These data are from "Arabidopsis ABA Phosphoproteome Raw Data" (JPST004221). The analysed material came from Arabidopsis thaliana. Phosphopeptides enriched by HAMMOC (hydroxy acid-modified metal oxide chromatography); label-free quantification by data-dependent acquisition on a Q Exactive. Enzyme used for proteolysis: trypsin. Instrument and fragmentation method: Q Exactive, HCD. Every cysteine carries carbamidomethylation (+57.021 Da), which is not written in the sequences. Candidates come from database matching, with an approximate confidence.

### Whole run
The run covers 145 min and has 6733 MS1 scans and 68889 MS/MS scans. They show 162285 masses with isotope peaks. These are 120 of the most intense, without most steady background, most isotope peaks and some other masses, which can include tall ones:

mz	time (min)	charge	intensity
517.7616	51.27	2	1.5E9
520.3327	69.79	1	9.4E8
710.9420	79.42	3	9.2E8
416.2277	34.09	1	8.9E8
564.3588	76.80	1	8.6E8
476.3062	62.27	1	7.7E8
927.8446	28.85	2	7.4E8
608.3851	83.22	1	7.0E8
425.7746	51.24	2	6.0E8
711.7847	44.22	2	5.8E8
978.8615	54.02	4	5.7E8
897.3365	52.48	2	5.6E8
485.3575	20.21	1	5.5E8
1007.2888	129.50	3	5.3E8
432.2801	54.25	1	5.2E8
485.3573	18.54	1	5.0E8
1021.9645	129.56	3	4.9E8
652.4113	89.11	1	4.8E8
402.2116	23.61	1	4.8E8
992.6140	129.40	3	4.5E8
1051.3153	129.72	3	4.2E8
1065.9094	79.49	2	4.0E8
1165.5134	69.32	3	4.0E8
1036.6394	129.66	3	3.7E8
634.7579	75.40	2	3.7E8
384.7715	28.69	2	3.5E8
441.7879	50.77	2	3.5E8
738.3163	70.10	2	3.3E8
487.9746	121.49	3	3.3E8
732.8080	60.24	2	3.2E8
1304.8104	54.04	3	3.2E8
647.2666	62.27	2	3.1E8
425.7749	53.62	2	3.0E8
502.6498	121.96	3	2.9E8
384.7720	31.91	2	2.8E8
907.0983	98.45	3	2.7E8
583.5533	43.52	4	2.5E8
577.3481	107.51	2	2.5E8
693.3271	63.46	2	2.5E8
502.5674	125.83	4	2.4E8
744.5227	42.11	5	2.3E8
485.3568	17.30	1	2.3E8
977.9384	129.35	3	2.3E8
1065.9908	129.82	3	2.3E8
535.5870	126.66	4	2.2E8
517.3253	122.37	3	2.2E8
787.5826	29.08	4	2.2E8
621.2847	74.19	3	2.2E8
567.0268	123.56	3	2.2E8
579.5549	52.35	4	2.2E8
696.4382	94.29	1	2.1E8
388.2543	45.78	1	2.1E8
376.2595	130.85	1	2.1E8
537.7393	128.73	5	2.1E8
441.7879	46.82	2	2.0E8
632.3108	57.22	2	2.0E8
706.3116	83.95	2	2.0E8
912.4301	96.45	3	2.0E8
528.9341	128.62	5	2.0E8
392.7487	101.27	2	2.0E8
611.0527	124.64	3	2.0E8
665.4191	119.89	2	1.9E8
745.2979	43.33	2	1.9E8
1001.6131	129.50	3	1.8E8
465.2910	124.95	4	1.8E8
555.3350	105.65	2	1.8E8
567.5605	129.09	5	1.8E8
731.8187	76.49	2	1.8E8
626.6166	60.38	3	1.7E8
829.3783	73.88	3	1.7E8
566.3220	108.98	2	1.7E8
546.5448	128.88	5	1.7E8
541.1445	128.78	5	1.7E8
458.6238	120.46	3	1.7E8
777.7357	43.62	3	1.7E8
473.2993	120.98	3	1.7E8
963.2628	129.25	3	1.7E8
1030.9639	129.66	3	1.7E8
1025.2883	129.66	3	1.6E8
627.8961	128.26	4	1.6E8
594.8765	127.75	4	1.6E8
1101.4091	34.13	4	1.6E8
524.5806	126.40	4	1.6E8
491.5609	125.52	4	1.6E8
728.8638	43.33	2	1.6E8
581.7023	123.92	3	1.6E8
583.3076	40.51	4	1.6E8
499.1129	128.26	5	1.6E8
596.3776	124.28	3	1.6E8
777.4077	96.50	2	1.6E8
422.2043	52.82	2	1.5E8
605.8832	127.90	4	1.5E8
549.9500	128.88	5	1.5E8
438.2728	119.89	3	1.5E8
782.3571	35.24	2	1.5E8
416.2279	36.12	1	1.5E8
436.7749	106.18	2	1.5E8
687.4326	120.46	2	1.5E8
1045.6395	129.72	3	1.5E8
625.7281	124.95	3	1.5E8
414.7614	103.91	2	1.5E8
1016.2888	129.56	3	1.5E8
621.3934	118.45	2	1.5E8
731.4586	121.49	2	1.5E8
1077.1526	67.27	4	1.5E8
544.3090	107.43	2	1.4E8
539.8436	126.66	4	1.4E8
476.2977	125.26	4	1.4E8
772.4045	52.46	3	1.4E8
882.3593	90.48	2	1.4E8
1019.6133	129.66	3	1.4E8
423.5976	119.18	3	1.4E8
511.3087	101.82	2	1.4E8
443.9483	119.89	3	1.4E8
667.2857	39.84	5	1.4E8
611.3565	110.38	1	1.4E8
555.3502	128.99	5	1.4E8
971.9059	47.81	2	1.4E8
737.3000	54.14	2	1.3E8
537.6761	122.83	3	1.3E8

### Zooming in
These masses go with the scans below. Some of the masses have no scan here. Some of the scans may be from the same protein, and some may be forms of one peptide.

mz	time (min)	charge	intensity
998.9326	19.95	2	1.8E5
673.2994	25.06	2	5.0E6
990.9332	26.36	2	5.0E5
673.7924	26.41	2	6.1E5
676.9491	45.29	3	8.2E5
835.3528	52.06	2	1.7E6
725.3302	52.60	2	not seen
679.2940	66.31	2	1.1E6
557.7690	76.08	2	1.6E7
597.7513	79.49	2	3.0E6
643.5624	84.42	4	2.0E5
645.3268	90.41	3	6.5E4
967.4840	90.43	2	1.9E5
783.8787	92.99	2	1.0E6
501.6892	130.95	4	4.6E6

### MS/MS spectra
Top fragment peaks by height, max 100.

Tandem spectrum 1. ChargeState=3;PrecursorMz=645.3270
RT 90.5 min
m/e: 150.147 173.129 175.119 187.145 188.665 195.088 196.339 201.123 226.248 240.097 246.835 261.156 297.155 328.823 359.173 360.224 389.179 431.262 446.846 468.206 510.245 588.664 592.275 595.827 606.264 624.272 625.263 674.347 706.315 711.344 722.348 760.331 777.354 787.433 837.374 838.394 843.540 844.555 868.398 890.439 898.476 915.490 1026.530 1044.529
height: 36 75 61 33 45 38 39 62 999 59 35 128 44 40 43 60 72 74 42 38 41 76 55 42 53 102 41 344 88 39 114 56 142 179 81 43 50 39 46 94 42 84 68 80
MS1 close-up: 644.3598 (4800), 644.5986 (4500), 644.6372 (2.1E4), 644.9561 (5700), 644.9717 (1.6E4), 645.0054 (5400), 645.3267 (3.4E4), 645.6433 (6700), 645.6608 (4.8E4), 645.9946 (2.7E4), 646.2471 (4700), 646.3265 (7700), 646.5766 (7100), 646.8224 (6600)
Ion assignments:
  674.347 y6
  787.433 y7
  777.354 b7
  261.156 y2
  890.439 b8
  706.315 b6
  915.490 y8
  1044.529 y9
  173.129 a2
  431.262 y4
  1026.530 y9-H2O
  201.123 b2
  360.224 y3
  760.331 b7-NH3
  592.275 b5
  297.155 b3-H2O
First choice: VTNYNNALEQLDQAVNK (confidence 0.99)

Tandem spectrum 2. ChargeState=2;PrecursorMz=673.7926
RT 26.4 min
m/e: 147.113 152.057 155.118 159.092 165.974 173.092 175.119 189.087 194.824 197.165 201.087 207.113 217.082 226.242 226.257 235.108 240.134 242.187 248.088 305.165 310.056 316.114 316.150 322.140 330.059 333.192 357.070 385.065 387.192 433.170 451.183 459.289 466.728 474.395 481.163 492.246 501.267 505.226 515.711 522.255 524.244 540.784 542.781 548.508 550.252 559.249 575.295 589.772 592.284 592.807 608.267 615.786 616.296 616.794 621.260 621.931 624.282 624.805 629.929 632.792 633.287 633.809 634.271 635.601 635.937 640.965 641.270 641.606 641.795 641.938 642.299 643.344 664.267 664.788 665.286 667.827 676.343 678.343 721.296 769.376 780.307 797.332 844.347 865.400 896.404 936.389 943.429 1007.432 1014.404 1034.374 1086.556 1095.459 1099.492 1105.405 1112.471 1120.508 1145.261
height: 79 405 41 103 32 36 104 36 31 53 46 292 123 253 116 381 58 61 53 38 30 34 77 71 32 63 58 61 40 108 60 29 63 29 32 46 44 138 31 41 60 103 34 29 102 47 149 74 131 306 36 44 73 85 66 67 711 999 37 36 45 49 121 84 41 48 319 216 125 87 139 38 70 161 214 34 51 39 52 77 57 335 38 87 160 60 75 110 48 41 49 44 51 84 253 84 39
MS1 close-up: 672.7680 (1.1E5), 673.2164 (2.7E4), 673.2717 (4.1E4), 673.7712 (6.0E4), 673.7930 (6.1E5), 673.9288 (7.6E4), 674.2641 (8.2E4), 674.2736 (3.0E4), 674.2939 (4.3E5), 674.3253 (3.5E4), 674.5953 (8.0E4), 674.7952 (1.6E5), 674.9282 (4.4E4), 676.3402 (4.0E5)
Ion assignments:
  235.108 b2
  797.332 y6
  207.113 a2
  1112.471 y9
  665.286 p-NH3++
  664.788 p-H2O++
  896.404 y7
  505.226 y4
  634.271 y5
  1007.432 y8-H2O
  433.170 b4-H2O
  550.252 b5
  316.150 int SEV
  322.140 b3
  451.183 b4
  780.307 y6-NH3
  248.088 y2
  1099.492 b9
  1095.459 y9-NH3
  522.255 a5
First choice: YASEVYEKEN(deam)N (confidence 0.50) / YASEVYEKENN(deam) (confidence 0.45)

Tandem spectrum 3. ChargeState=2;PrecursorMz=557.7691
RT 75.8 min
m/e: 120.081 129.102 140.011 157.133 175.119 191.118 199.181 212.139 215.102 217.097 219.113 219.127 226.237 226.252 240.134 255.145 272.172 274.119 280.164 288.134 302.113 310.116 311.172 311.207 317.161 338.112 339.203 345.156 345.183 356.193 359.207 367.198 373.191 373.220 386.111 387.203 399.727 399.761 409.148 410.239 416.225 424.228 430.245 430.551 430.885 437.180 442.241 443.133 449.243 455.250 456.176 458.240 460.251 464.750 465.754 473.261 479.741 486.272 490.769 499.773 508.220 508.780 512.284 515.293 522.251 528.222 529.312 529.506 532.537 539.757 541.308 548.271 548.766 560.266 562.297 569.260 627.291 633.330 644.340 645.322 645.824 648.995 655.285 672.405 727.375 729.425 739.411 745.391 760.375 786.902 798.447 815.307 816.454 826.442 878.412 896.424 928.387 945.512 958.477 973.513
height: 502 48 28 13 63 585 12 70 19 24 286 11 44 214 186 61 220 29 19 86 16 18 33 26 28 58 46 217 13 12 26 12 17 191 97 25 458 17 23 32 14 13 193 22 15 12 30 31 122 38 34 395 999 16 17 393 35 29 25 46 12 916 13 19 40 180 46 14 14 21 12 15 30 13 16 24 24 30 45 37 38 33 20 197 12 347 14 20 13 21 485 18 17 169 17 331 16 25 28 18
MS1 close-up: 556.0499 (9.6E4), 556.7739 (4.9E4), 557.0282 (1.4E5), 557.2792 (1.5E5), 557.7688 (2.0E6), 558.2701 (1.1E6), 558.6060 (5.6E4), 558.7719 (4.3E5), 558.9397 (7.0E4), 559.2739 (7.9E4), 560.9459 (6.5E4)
Ion assignments:
  460.251 y4
  508.780 p-H3PO4++
  191.118 a2
  120.081 F immonium
  798.447 y8-H3PO4
  399.727 y8-H3PO4++
  458.240 b5-H3PO4
  473.261 y9-H3PO4++
  729.425 y7
  896.424 y8
  219.113 b2
  272.172 y2
  345.156 b4-H3PO4
  672.405 y6
  373.220 y3
  386.111 b3
  288.134 b3-H3PO4
  175.119 y1
  255.145 y2-NH3
  338.112 int S(ph)GL
  644.340 b7-H3PO4
  522.251 y9++
  443.133 b4
  548.766 p-H2O++
  442.241 y4-H2O
  945.512 y9-H3PO4
  627.291 a6
  655.285 b6
  745.391 b8-H3PO4
  280.164 y5++
  878.412 y8-H2O
  356.193 y3-NH3
  541.308 y5-H2O
  437.180 int S(ph)GLV
First choice: AFS(ph)GLVSTPR (confidence 0.99)

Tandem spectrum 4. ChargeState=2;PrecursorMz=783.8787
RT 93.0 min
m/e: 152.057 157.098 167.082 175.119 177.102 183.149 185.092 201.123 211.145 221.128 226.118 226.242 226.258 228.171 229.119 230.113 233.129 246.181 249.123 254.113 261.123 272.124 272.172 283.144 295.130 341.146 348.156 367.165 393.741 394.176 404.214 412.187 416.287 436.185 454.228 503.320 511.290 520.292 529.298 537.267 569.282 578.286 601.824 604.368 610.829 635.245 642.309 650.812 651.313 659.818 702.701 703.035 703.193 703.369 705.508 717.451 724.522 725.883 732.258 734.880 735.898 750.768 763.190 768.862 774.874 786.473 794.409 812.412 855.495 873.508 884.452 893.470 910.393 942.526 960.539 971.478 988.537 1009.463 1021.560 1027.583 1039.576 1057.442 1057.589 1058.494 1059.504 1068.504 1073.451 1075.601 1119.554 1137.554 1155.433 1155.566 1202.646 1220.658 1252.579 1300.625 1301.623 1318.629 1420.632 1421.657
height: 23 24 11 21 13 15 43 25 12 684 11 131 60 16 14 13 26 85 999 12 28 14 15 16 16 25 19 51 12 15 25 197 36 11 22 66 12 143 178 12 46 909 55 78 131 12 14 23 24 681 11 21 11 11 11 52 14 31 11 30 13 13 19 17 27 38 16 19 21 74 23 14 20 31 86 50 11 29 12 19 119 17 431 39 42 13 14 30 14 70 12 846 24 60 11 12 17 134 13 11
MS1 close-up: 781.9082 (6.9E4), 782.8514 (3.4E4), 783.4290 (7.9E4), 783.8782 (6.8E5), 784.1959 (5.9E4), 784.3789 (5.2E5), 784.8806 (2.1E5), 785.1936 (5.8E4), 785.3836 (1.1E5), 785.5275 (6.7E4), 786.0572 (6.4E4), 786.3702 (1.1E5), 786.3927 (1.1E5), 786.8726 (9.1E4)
Ion assignments:
  249.123 b2
  578.286 y11++
  1155.566 y11
  221.128 a2
  659.818 y12++
  1057.589 y11-H3PO4
  412.187 b3
  529.298 y11-H3PO4++
  1318.629 y12
  610.829 y12-H3PO4++
  960.539 y10-H3PO4
  246.181 y2
  604.368 y6
  873.508 y9-H3PO4
  1137.554 y11-H2O
  503.320 y5
  1220.658 y12-H3PO4
  717.451 y7
  971.478 y9
  569.282 y11-H2O++
  185.092 int PS
  786.473 y8-H3PO4
  416.287 y4
  261.123 int YP
  774.874 p-H2O++
  233.129 int YP-CO
  157.098 int PS-CO
  651.313 y12-H2O++ isotope
  884.452 y8
  650.812 y12-H2O++
  348.156 int YPS
  1301.623 y12-H2O isotope
  228.171 y2-H2O
  394.176 b3-H2O
  272.124 int PSS
  1420.632 b13
  1300.625 y12-H2O
  254.113 int PSS-H2O
  393.741 y8-H3PO4++
  167.082 int PS-H2O
First choice: TFYPSSS(ph)LTSGIVK (confidence 0.98)

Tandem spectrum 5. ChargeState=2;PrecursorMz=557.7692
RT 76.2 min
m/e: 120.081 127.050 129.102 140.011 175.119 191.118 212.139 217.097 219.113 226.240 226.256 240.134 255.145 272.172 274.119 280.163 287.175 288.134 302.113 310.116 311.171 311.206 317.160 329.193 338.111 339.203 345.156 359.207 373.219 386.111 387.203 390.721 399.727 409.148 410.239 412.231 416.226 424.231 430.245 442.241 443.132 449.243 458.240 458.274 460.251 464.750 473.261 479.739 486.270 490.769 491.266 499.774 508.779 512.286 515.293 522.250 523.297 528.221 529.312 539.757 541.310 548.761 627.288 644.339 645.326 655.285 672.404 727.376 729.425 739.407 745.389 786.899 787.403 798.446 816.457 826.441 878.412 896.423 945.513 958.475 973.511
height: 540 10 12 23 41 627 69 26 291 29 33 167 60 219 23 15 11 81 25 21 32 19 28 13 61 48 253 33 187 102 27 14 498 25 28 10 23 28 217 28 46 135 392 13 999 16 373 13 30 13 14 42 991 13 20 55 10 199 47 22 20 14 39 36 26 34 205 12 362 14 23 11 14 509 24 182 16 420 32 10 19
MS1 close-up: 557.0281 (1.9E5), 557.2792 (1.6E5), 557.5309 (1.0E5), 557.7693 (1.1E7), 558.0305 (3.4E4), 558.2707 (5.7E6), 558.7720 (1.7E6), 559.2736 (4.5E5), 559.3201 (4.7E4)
Same precursor as scan 3 and at about the same time. Shared peaks include that scan's y2, y3, y4, y5++, y6, y7, y8 and y9++.
Ion assignments:
  460.251 y4
  508.779 p-H3PO4++
  191.118 a2
  120.081 F immonium
  798.446 y8-H3PO4
  399.727 y8-H3PO4++
  896.423 y8
  458.240 b5-H3PO4
  473.261 y9-H3PO4++
  729.425 y7
  219.113 b2
  345.156 b4-H3PO4
  272.172 y2
  672.404 y6
  373.219 y3
  386.111 b3
  288.134 b3-H3PO4
  338.111 int S(ph)GL
  255.145 y2-NH3
  522.250 y9++
  443.132 b4
  175.119 y1
  627.288 a6
  644.339 b7-H3PO4
  655.285 b6
  945.513 y9-H3PO4
  442.241 y4-H2O
  745.389 b8-H3PO4
  541.310 y5-H2O
  878.412 y8-H2O
  280.163 y5++
  548.761 p-H2O++
First choice: AFS(ph)GLVSTPR (confidence 0.99)

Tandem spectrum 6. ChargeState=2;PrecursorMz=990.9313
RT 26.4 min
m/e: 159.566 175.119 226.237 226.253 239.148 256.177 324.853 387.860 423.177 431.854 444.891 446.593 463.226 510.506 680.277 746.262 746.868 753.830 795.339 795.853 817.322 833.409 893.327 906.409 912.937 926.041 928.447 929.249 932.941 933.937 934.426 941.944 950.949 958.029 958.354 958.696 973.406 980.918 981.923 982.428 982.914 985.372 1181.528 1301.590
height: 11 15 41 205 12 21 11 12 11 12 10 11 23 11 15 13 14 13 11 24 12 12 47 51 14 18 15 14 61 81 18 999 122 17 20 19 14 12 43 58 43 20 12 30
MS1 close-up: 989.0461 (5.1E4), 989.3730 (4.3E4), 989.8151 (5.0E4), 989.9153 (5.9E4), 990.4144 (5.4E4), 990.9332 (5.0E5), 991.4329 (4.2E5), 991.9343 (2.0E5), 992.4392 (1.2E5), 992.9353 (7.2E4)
Ion assignments:
  941.944 p-H3PO4++
  982.428 p-NH3++
  981.923 p-H2O++
  1301.590 y12
  463.226 y5
  256.177 b2
  175.119 y1
  680.277 b5
  833.409 y8
  239.148 b2-NH3
  423.177 b3
First choice: VRS(ph)QEHMEAIQEGGSSR (confidence 0.90)

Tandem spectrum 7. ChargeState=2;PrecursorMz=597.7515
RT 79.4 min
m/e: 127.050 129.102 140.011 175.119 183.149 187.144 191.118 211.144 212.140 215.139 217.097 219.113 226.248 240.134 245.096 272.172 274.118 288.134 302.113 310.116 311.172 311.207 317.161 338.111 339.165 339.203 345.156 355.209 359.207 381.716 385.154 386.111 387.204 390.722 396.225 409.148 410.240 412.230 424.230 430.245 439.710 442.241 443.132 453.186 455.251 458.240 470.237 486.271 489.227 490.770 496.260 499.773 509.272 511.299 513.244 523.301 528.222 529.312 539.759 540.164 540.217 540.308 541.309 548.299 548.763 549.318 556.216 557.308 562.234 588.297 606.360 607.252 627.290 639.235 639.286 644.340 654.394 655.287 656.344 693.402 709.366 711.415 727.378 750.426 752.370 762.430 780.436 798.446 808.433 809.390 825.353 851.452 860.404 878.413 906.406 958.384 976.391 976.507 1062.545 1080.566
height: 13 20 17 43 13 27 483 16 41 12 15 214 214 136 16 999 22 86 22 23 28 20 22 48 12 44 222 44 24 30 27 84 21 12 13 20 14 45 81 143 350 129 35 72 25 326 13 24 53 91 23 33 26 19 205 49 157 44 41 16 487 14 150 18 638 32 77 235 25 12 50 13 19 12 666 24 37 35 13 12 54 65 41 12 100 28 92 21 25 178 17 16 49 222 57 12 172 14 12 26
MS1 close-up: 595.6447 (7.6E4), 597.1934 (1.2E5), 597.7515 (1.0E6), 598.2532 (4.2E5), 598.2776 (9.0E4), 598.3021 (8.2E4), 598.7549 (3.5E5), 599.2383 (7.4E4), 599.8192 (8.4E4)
Compared with scan 5, the neutral mass is about 79.96 Da heavier. Recurring here: scan 5's b2, b3, b4, b6, y1 and y2. Moved by the same mass: that scan's y3 to 453.186, y4 to 540.217, y6 to 752.370, y7 to 809.390, y8 to 976.391.
Ion assignments:
  272.172 y2
  639.286 y5
  548.763 p-H3PO4++
  540.217 y4
  191.118 a2
  439.710 y8-H3PO4++
  458.240 b5-H3PO4
  557.308 b6-H3PO4
  345.156 b4-H3PO4
  878.413 y8-H3PO4
  219.113 b2
  513.244 y9-H3PO4++
  809.390 y7
  976.391 y8
  528.222 a5
  541.309 y5-H3PO4
  442.241 y4-H3PO4
  752.370 y6
  288.134 b3-H3PO4
  386.111 b3
  556.216 b5
  453.186 y3
  711.415 y7-H3PO4
  338.111 int S(ph)GL
  355.209 y3-H3PO4
  175.119 y1
  654.394 y6-H3PO4
  655.287 b6
  443.132 b4
  562.234 y9++
  644.340 b7-H3PO4
  627.290 a6
  825.353 b8-H3PO4
  958.384 y8-H2O
First choice: AFS(ph)GLVST(ph)PR (confidence 0.99)

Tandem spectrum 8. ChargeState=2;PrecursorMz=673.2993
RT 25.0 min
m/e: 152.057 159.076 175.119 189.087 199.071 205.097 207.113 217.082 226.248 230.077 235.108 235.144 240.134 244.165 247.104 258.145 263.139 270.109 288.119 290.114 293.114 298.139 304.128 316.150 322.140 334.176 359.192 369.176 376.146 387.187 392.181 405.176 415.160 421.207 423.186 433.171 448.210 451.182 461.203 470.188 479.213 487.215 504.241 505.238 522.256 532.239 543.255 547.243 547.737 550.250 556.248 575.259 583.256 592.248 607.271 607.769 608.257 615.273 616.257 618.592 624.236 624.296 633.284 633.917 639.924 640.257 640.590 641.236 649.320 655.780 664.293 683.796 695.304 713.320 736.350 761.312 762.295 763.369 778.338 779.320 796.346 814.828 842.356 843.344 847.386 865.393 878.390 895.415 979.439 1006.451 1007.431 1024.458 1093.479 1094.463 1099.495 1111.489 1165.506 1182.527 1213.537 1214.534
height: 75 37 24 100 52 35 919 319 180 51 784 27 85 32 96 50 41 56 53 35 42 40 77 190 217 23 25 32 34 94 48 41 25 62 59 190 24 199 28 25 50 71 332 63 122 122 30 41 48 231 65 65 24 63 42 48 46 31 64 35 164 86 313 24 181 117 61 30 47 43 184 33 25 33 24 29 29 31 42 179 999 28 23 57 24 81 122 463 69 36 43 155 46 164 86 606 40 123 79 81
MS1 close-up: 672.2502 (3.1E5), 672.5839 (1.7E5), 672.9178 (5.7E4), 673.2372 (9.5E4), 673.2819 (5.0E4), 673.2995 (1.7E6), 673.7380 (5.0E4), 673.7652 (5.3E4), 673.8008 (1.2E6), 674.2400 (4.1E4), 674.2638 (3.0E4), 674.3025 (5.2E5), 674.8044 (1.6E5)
Ion assignments:
  796.346 y6
  207.113 a2
  235.108 b2
  1111.489 y9
  895.415 y7
  504.241 y4
  217.082 int SE
  633.284 y5
  550.250 b5
  322.140 b3
  451.182 b4
  316.150 int SEV
  433.171 b4-H2O
  664.293 p-H2O++
  779.320 y6-NH3
  1094.463 y9-NH3
  1024.458 y8
  1182.527 y10
  522.256 a5
  532.239 b5-H2O
  878.390 y7-NH3
  189.087 int SE-CO
  247.104 y2
  387.187 int EKE
  1099.495 b9
  240.134 int EK-H2O
  1214.534 b10 isotope
  1213.537 b10
  304.128 b3-H2O
  487.215 y4-NH3
  556.248 y9++
  616.257 y5-NH3
  421.207 int YEK
  423.186 a4
  270.109 int ASE-H2O
  288.119 int ASE
  199.071 int SE-H2O
  230.077 y2-NH3
  258.145 int EK
  479.213 int SEVY
  607.769 b10++ isotope
  392.181 int EVY
  547.737 y9-NH3++
  1093.479 y9-H2O
  1007.431 y8-NH3
  293.114 int YE
  607.271 b10++
  778.338 y6-H2O
  263.139 int VY
  547.243 y9-H2O++
  298.139 int SEV-H2O
  1165.506 y10-NH3
  159.076 int AS
  1006.451 y8-H2O
  376.146 y3
  713.320 b6
  369.176 int EKE-H2O
  615.273 y5-H2O
  235.144 int VY-CO
  695.304 b6-H2O
  583.256 y10-NH3++
  448.210 y7++
  842.356 b7
First choice: YASEVYEKENN (confidence 0.99)

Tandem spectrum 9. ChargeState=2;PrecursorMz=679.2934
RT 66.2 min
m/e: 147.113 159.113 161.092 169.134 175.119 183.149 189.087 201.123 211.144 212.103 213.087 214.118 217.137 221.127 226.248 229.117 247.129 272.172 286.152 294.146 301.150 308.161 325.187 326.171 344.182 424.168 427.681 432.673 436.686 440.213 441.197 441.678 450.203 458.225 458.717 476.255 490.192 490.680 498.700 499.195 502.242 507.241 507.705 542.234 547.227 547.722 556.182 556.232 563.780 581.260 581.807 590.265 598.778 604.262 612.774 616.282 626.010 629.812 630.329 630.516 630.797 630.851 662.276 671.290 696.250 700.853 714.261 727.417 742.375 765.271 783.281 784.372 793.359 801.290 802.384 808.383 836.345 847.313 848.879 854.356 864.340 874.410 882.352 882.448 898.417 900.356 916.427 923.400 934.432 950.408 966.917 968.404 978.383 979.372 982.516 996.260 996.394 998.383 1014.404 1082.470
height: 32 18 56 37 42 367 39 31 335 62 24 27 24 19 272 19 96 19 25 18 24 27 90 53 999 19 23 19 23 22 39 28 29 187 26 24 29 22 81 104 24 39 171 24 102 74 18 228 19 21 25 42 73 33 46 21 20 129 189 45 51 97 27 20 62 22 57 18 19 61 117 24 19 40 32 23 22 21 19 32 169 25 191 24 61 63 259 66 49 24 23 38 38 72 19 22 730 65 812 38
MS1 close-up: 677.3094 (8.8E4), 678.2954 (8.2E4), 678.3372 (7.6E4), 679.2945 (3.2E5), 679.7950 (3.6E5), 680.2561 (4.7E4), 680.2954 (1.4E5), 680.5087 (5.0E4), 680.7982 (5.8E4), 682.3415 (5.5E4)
Ion assignments:
  344.182 y3
  1014.404 b8
  996.394 b8-H2O
  183.149 int PL-CO
  211.144 int PL
  916.427 b8-H3PO4
  556.232 b9++
  882.352 b7-H2O
  458.225 y4
  507.705 b8++
  783.281 b6-H2O
  499.195 b8-NH3++
  547.227 b9-H2O++
  247.129 y2
  325.187 int NPL
  498.700 b8-H2O++
  547.722 b9-NH3++
  900.356 b7
  212.103 int NP
  696.250 b5-H2O
  714.261 b5
  326.171 y3-H2O
  612.774 b10++
  801.290 b6
  441.197 y4-NH3
  507.241 b9-H3PO4++
  604.262 b10-NH3++
  802.384 b7-H3PO4
  441.678 b7-H2O++
  214.118 int VN
  458.717 b8-H3PO4++
  286.152 b2
  301.150 int NSV
  502.242 b4-H3PO4
  440.213 y4-H2O
  616.282 b5-H3PO4
  563.780 b10-H3PO4++
  229.117 y2-H2O
First choice: ERS(ph)FNSVNPLD (confidence 0.99)

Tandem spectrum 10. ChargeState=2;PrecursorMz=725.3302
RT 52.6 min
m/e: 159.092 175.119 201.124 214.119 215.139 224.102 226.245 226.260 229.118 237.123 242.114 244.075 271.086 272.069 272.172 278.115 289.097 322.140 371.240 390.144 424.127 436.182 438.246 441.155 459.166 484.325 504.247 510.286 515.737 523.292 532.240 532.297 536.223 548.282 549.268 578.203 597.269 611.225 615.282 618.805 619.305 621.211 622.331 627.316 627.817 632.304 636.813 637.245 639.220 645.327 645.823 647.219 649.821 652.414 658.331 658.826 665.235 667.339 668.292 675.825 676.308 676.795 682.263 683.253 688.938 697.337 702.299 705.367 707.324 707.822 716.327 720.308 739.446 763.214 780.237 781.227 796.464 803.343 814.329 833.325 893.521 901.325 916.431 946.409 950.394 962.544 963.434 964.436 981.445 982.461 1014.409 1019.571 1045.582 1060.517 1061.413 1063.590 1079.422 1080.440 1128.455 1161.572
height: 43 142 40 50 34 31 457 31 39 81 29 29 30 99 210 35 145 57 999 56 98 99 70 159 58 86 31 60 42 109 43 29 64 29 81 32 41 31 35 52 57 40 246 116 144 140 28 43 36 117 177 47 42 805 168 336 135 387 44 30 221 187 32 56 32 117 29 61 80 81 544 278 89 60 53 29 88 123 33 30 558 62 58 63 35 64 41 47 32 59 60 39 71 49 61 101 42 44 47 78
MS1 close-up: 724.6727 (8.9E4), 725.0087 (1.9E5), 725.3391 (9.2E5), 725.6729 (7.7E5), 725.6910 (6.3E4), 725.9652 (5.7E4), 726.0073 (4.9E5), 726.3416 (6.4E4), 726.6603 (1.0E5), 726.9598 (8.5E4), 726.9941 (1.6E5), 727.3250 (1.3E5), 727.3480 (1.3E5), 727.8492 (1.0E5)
Ion assignments:
  371.240 y3
  652.414 y6
  893.521 y9
  716.327 p-H2O++
  289.097 b2
  175.119 y1
  523.292 int PGSPAI
  1063.590 y11-H3PO4
  272.069 b2-NH3
  739.446 y7
  796.464 y8
  484.325 y4
  1161.572 y11
  962.544 y10-H3PO4
  1061.413 b10-H2O
  459.166 b4-H3PO4
  390.144 b3
  780.237 b7-H2O
  1060.517 y10
  1079.422 b10
  981.445 b10-H3PO4
  224.102 int PGS-H2O
  271.086 b2-H2O
  781.227 b7-NH3
  532.297 y11-H3PO4++
  242.114 int PGS
First choice: QCTS(ph)PGSPAIPVR (confidence 0.99)

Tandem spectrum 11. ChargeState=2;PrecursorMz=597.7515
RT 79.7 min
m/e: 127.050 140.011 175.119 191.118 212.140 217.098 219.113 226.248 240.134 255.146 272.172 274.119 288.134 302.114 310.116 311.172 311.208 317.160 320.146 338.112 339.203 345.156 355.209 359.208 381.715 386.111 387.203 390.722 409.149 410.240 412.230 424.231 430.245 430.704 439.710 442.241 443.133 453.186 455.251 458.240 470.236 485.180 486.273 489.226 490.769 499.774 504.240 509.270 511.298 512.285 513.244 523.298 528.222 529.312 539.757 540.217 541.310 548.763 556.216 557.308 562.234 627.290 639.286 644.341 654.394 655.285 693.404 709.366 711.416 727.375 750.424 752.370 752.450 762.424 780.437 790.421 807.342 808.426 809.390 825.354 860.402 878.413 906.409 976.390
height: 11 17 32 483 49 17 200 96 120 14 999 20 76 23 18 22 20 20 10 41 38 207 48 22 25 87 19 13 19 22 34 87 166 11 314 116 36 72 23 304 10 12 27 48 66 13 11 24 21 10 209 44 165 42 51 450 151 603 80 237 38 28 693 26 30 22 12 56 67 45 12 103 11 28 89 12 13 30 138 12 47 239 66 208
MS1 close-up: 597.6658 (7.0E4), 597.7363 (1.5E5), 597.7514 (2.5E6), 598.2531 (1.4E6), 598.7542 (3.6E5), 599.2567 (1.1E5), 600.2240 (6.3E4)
Same precursor as scan 7 and at about the same time. Recurring here: that scan's y2, y3, y4, y5, y6, y7, y8 and y9++.
Ion assignments:
  272.172 y2
  639.286 y5
  548.763 p-H3PO4++
  191.118 a2
  540.217 y4
  439.710 y8-H3PO4++
  458.240 b5-H3PO4
  878.413 y8-H3PO4
  557.308 b6-H3PO4
  513.244 y9-H3PO4++
  976.390 y8
  345.156 b4-H3PO4
  219.113 b2
  528.222 a5
  541.310 y5-H3PO4
  809.390 y7
  442.241 y4-H3PO4
  752.370 y6
  386.111 b3
  556.216 b5
  288.134 b3-H3PO4
  453.186 y3
  711.416 y7-H3PO4
  355.209 y3-H3PO4
  338.112 int S(ph)GL
  562.234 y9++
  443.133 b4
  175.119 y1
  654.394 y6-H3PO4
  627.290 a6
  644.341 b7-H3PO4
  655.285 b6
  255.146 y2-NH3
  825.354 b8-H3PO4
  485.180 int FS(ph)GL
  320.146 y5++
First choice: AFS(ph)GLVST(ph)PR (confidence 0.99)

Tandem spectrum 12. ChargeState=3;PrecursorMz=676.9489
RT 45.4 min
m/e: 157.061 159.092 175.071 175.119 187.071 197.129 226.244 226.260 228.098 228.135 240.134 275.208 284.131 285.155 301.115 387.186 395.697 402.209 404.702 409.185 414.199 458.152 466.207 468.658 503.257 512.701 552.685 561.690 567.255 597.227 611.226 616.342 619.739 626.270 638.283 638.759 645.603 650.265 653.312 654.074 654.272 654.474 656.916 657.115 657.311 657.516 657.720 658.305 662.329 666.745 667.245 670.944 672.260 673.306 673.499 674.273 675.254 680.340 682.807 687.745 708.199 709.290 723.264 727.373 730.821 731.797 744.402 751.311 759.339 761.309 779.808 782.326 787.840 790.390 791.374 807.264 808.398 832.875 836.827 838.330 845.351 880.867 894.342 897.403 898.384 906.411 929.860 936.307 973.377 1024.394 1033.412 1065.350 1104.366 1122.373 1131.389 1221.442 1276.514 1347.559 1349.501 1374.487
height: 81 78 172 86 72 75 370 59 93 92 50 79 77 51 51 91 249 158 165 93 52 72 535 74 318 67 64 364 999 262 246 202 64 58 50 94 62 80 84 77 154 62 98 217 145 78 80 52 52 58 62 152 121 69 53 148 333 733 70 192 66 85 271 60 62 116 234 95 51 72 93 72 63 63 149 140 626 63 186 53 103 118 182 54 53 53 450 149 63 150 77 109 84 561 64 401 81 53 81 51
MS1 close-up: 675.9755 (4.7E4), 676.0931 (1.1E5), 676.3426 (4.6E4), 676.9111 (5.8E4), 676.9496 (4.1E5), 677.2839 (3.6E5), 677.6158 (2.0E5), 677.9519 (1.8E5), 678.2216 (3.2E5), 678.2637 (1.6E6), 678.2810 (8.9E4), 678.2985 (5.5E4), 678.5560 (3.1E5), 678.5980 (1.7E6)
Ion assignments:
  567.255 y5
  680.340 y6
  808.398 y7
  1122.373 b10
  466.207 y4
  1221.442 b11
  561.690 b10++
  675.254 b12++
  503.257 y5-CH4SO
  395.697 y7-H2O++
  611.226 b11++
  744.402 y7-CH4SO
  616.342 y6-CH4SO
  175.071 int SS
  404.702 y7++
  402.209 y4-CH4SO
  670.944 p-H2O+++
  1024.394 b10-H3PO4
  936.307 b8
  791.374 y7-NH3
  807.264 b7
  731.797 b13++
  1065.350 b9
  409.185 y3
  228.135 int VQ
  175.119 y1
  709.290 b7-H3PO4
  1104.366 b10-H2O
  157.061 int SS-H2O
  1349.501 b12
  284.131 y5++
  468.658 b8++
  782.326 b14++
  187.071 int EG
  682.807 b13-H3PO4++
  512.701 b10-H3PO4++
  708.199 b6
  552.685 b10-H2O++
  790.390 y7-H2O
  667.245 b12-NH3++ isotope
  666.745 b12-NH3++
  626.270 b12-H3PO4++
  838.330 b8-H3PO4
  662.329 y6-H2O
  414.199 int EGVQ
  285.155 int GVQ
First choice: S(ph)NSSHDVEEGVQLTGSM(ox)R (confidence 0.60) / SNS(ph)SHDVEEGVQLTGSM(ox)R (confidence 0.20) / SNSS(ph)HDVEEGVQLTGSM(ox)R (confidence 0.20)

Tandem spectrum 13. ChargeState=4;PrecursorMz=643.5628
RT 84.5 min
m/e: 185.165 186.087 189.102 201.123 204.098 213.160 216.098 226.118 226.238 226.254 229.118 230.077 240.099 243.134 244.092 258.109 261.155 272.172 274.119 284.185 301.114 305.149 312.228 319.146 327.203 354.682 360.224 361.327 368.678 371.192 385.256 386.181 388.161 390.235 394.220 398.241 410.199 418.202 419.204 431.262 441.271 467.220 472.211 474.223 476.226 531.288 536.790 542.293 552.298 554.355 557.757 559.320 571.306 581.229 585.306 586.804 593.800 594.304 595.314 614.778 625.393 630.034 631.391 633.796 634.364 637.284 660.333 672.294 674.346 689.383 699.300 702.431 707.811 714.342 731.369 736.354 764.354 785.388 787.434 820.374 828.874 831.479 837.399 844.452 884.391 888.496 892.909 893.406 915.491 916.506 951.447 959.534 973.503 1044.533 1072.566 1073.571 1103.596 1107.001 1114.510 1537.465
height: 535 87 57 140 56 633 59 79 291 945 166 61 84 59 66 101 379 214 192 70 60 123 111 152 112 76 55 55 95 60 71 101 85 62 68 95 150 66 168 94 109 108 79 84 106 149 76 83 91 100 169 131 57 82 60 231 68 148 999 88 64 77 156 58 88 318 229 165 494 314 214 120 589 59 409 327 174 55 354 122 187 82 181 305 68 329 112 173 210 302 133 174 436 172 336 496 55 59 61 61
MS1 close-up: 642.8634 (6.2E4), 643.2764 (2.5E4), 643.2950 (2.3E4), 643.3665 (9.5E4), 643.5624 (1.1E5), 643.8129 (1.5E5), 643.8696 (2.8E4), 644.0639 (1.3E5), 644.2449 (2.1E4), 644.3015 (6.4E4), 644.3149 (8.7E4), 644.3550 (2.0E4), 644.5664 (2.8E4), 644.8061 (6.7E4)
Against scan 1, the neutral mass is about 637.26 Da heavier. The peaks in common include that scan's y2, y3, y4, y6, y7, y8 and y9.
Ion assignments:
  707.811 b12++
  674.346 y6
  261.155 y2
  787.434 y7
  736.354 b6
  637.284 b5
  699.300 b12-NH3++
  915.491 y8
  828.874 b14++
  837.399 b7
  764.354 b13++
  893.406 b15++ isotope
  1044.533 y9
  557.757 b9++
  419.204 b7++
  672.294 b11++
  319.146 b5++
  410.199 b7-H2O++
  951.447 b8
  559.320 y5
  820.374 b7-NH3
  892.909 b15++
  467.220 b8-H2O++
  476.226 b8++
  368.678 b6++
  431.262 y4
  614.778 b10++
  474.223 b4
  542.293 y5-NH3
  472.211 b12+++
  394.220 y7++
  884.391 b15-NH3++
  1114.510 b9
  371.192 int LEQ
  301.114 int NN(deam)A
  360.224 y3
First choice: HHQAYVTNYNN(deam)ALEQLDQAVNK (confidence 0.90) / HHQAYVTNYN(deam)NALEQLDQAVNK (confidence 0.05)

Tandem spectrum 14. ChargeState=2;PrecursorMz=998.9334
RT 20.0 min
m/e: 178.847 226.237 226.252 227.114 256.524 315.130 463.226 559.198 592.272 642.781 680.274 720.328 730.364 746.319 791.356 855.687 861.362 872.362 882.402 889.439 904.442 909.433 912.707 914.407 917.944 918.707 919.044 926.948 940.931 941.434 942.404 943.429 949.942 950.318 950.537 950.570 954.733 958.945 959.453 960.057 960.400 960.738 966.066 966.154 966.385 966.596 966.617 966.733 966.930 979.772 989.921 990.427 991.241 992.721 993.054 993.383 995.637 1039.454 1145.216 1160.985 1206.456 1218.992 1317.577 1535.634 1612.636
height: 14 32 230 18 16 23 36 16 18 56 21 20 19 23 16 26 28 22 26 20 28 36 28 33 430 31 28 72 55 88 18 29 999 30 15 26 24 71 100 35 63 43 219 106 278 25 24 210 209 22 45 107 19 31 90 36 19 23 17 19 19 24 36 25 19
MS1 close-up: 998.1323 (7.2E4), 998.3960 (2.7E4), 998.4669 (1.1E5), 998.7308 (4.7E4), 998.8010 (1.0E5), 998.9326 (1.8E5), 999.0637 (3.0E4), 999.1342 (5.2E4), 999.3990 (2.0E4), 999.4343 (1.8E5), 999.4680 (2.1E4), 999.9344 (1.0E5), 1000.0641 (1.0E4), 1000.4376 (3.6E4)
Against scan 6, this peptide measures about 16.00 Da heavier. Shared peaks include that scan's b5 and y5. Moved by the same mass: scan 6's y12 to 1317.577.
Ion assignments:
  949.942 p-H3PO4++
  966.930 p-CH4SO++
  990.427 p-NH3++
  989.921 p-H2O++
  1317.577 y12
  463.226 y5
  904.442 y9
  315.130 int QEG
  680.274 b5
  720.328 y7
  592.272 y6
First choice: VRS(ph)QEHM(ox)EAIQEGGSSR (confidence 0.90)

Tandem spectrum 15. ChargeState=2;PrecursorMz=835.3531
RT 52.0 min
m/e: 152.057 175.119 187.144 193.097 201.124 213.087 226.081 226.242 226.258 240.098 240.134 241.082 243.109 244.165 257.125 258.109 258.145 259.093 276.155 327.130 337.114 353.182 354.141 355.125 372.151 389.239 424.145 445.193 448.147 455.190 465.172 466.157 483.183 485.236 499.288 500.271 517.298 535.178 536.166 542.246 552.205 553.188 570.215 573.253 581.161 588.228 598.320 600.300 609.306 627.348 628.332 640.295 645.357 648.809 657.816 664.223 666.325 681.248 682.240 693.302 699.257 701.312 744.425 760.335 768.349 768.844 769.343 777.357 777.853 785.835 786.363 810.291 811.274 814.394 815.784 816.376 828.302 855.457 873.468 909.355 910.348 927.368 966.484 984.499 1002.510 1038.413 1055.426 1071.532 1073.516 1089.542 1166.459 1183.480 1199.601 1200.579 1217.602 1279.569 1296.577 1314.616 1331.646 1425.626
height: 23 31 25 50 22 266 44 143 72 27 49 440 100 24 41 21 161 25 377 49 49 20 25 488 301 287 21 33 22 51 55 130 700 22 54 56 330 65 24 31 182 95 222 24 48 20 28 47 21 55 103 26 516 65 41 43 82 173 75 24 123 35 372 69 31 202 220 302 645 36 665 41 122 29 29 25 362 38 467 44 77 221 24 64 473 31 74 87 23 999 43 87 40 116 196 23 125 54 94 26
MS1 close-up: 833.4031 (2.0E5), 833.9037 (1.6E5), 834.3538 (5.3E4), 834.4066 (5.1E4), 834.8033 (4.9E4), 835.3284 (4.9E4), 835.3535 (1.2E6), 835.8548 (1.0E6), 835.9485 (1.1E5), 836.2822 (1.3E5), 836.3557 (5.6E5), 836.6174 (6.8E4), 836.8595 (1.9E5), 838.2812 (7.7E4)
Ion assignments:
  1089.542 y9
  483.183 b4-H3PO4
  786.363 p-H3PO4++
  645.357 y5
  355.125 b3-H3PO4
  1002.510 y8
  873.468 y7
  241.082 b2-H3PO4
  276.155 y2
  744.425 y6
  828.302 b7-H3PO4
  517.298 y4
  372.151 int ENQ
  389.239 y3
  570.215 b5-H3PO4
  927.368 b8-H3PO4
  1217.602 y10
  258.145 y2-H2O
  1296.577 b11-H3PO4
  699.257 b6-H3PO4
  1200.579 y10-NH3
  628.332 y5-NH3
  243.109 int NQ
  1331.646 y11
  1071.532 y9-H2O
  1183.480 b10-H3PO4
  666.325 y11++
  1055.426 b9-H3PO4
  984.499 y8-H2O
  500.271 y4-NH3
  627.348 y5-H2O
  1314.616 y11-NH3
  499.288 y4-H2O
  581.161 b4
  600.300 y10-H2O++
  257.125 int QQ
  657.816 y11-NH3++
  1199.601 y10-H2O
  855.457 y7-H2O
  445.193 int SEEV
  259.093 int EE
  354.141 int ENQ-H2O
  485.236 int EVQQ
  609.306 y10++
First choice: (ac)-S(ph)ENQSEEVQQIEK (confidence 0.99)

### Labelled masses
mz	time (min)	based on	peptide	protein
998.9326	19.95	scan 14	VRS(ph)QEHM(ox)EAIQEGGSSR	PHO1;H3
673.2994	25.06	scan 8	YASEVYEKENN	MSD1
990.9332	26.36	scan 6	VRS(ph)QEHMEAIQEGGSSR	PHO1;H3
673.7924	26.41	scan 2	YASEVYEKEN(deam)N (site uncertain)	MSD1
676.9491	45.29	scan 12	S(ph)NSSHDVEEGVQLTGSM(ox)R (site uncertain)	PHO1;H3
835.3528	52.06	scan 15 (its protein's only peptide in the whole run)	(ac)-S(ph)ENQSEEVQQIEK	hypothetical protein (A0A7G2EF98) (rests on one peptide)
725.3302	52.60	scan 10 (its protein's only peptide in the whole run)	QCTS(ph)PGSPAIPVR	Centromere protein O (A0A5S9Y3F0) (rests on one peptide)
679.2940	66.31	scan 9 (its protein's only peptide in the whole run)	ERS(ph)FNSVNPLD	GLR3.3 (rests on one peptide)
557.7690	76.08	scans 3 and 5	AFS(ph)GLVSTPR	PHO1;H3
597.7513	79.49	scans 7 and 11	AFS(ph)GLVST(ph)PR	PHO1;H3
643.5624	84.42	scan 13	HHQAYVTNYNN(deam)ALEQLDQAVNK (site uncertain)	MSD1
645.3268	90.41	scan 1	VTNYNNALEQLDQAVNK	MSD1
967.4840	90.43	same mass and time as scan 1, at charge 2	VTNYNNALEQLDQAVNK	MSD1
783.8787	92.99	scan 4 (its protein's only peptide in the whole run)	TFYPSSS(ph)LTSGIVK	Senescence domain-containing protein (A0A5S9XEC3) (rests on one peptide)
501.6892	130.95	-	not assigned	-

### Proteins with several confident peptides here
- Scans 1, 2, 8 and 13: 3 peptides of Superoxide dismutase [Mn] 1, mitochondrial (MSD1, O81235). These scans cover residues 59-80 and 221-231 of its 231 residues.
- Scans 3, 5, 6, 7, 11, 12 and 14: 3 peptides of Phosphate transporter PHO1 homolog 3 (PHO1;H3, Q6R8G7). These scans cover residues 63-72, 76-93 and 210-226 of its 813 residues.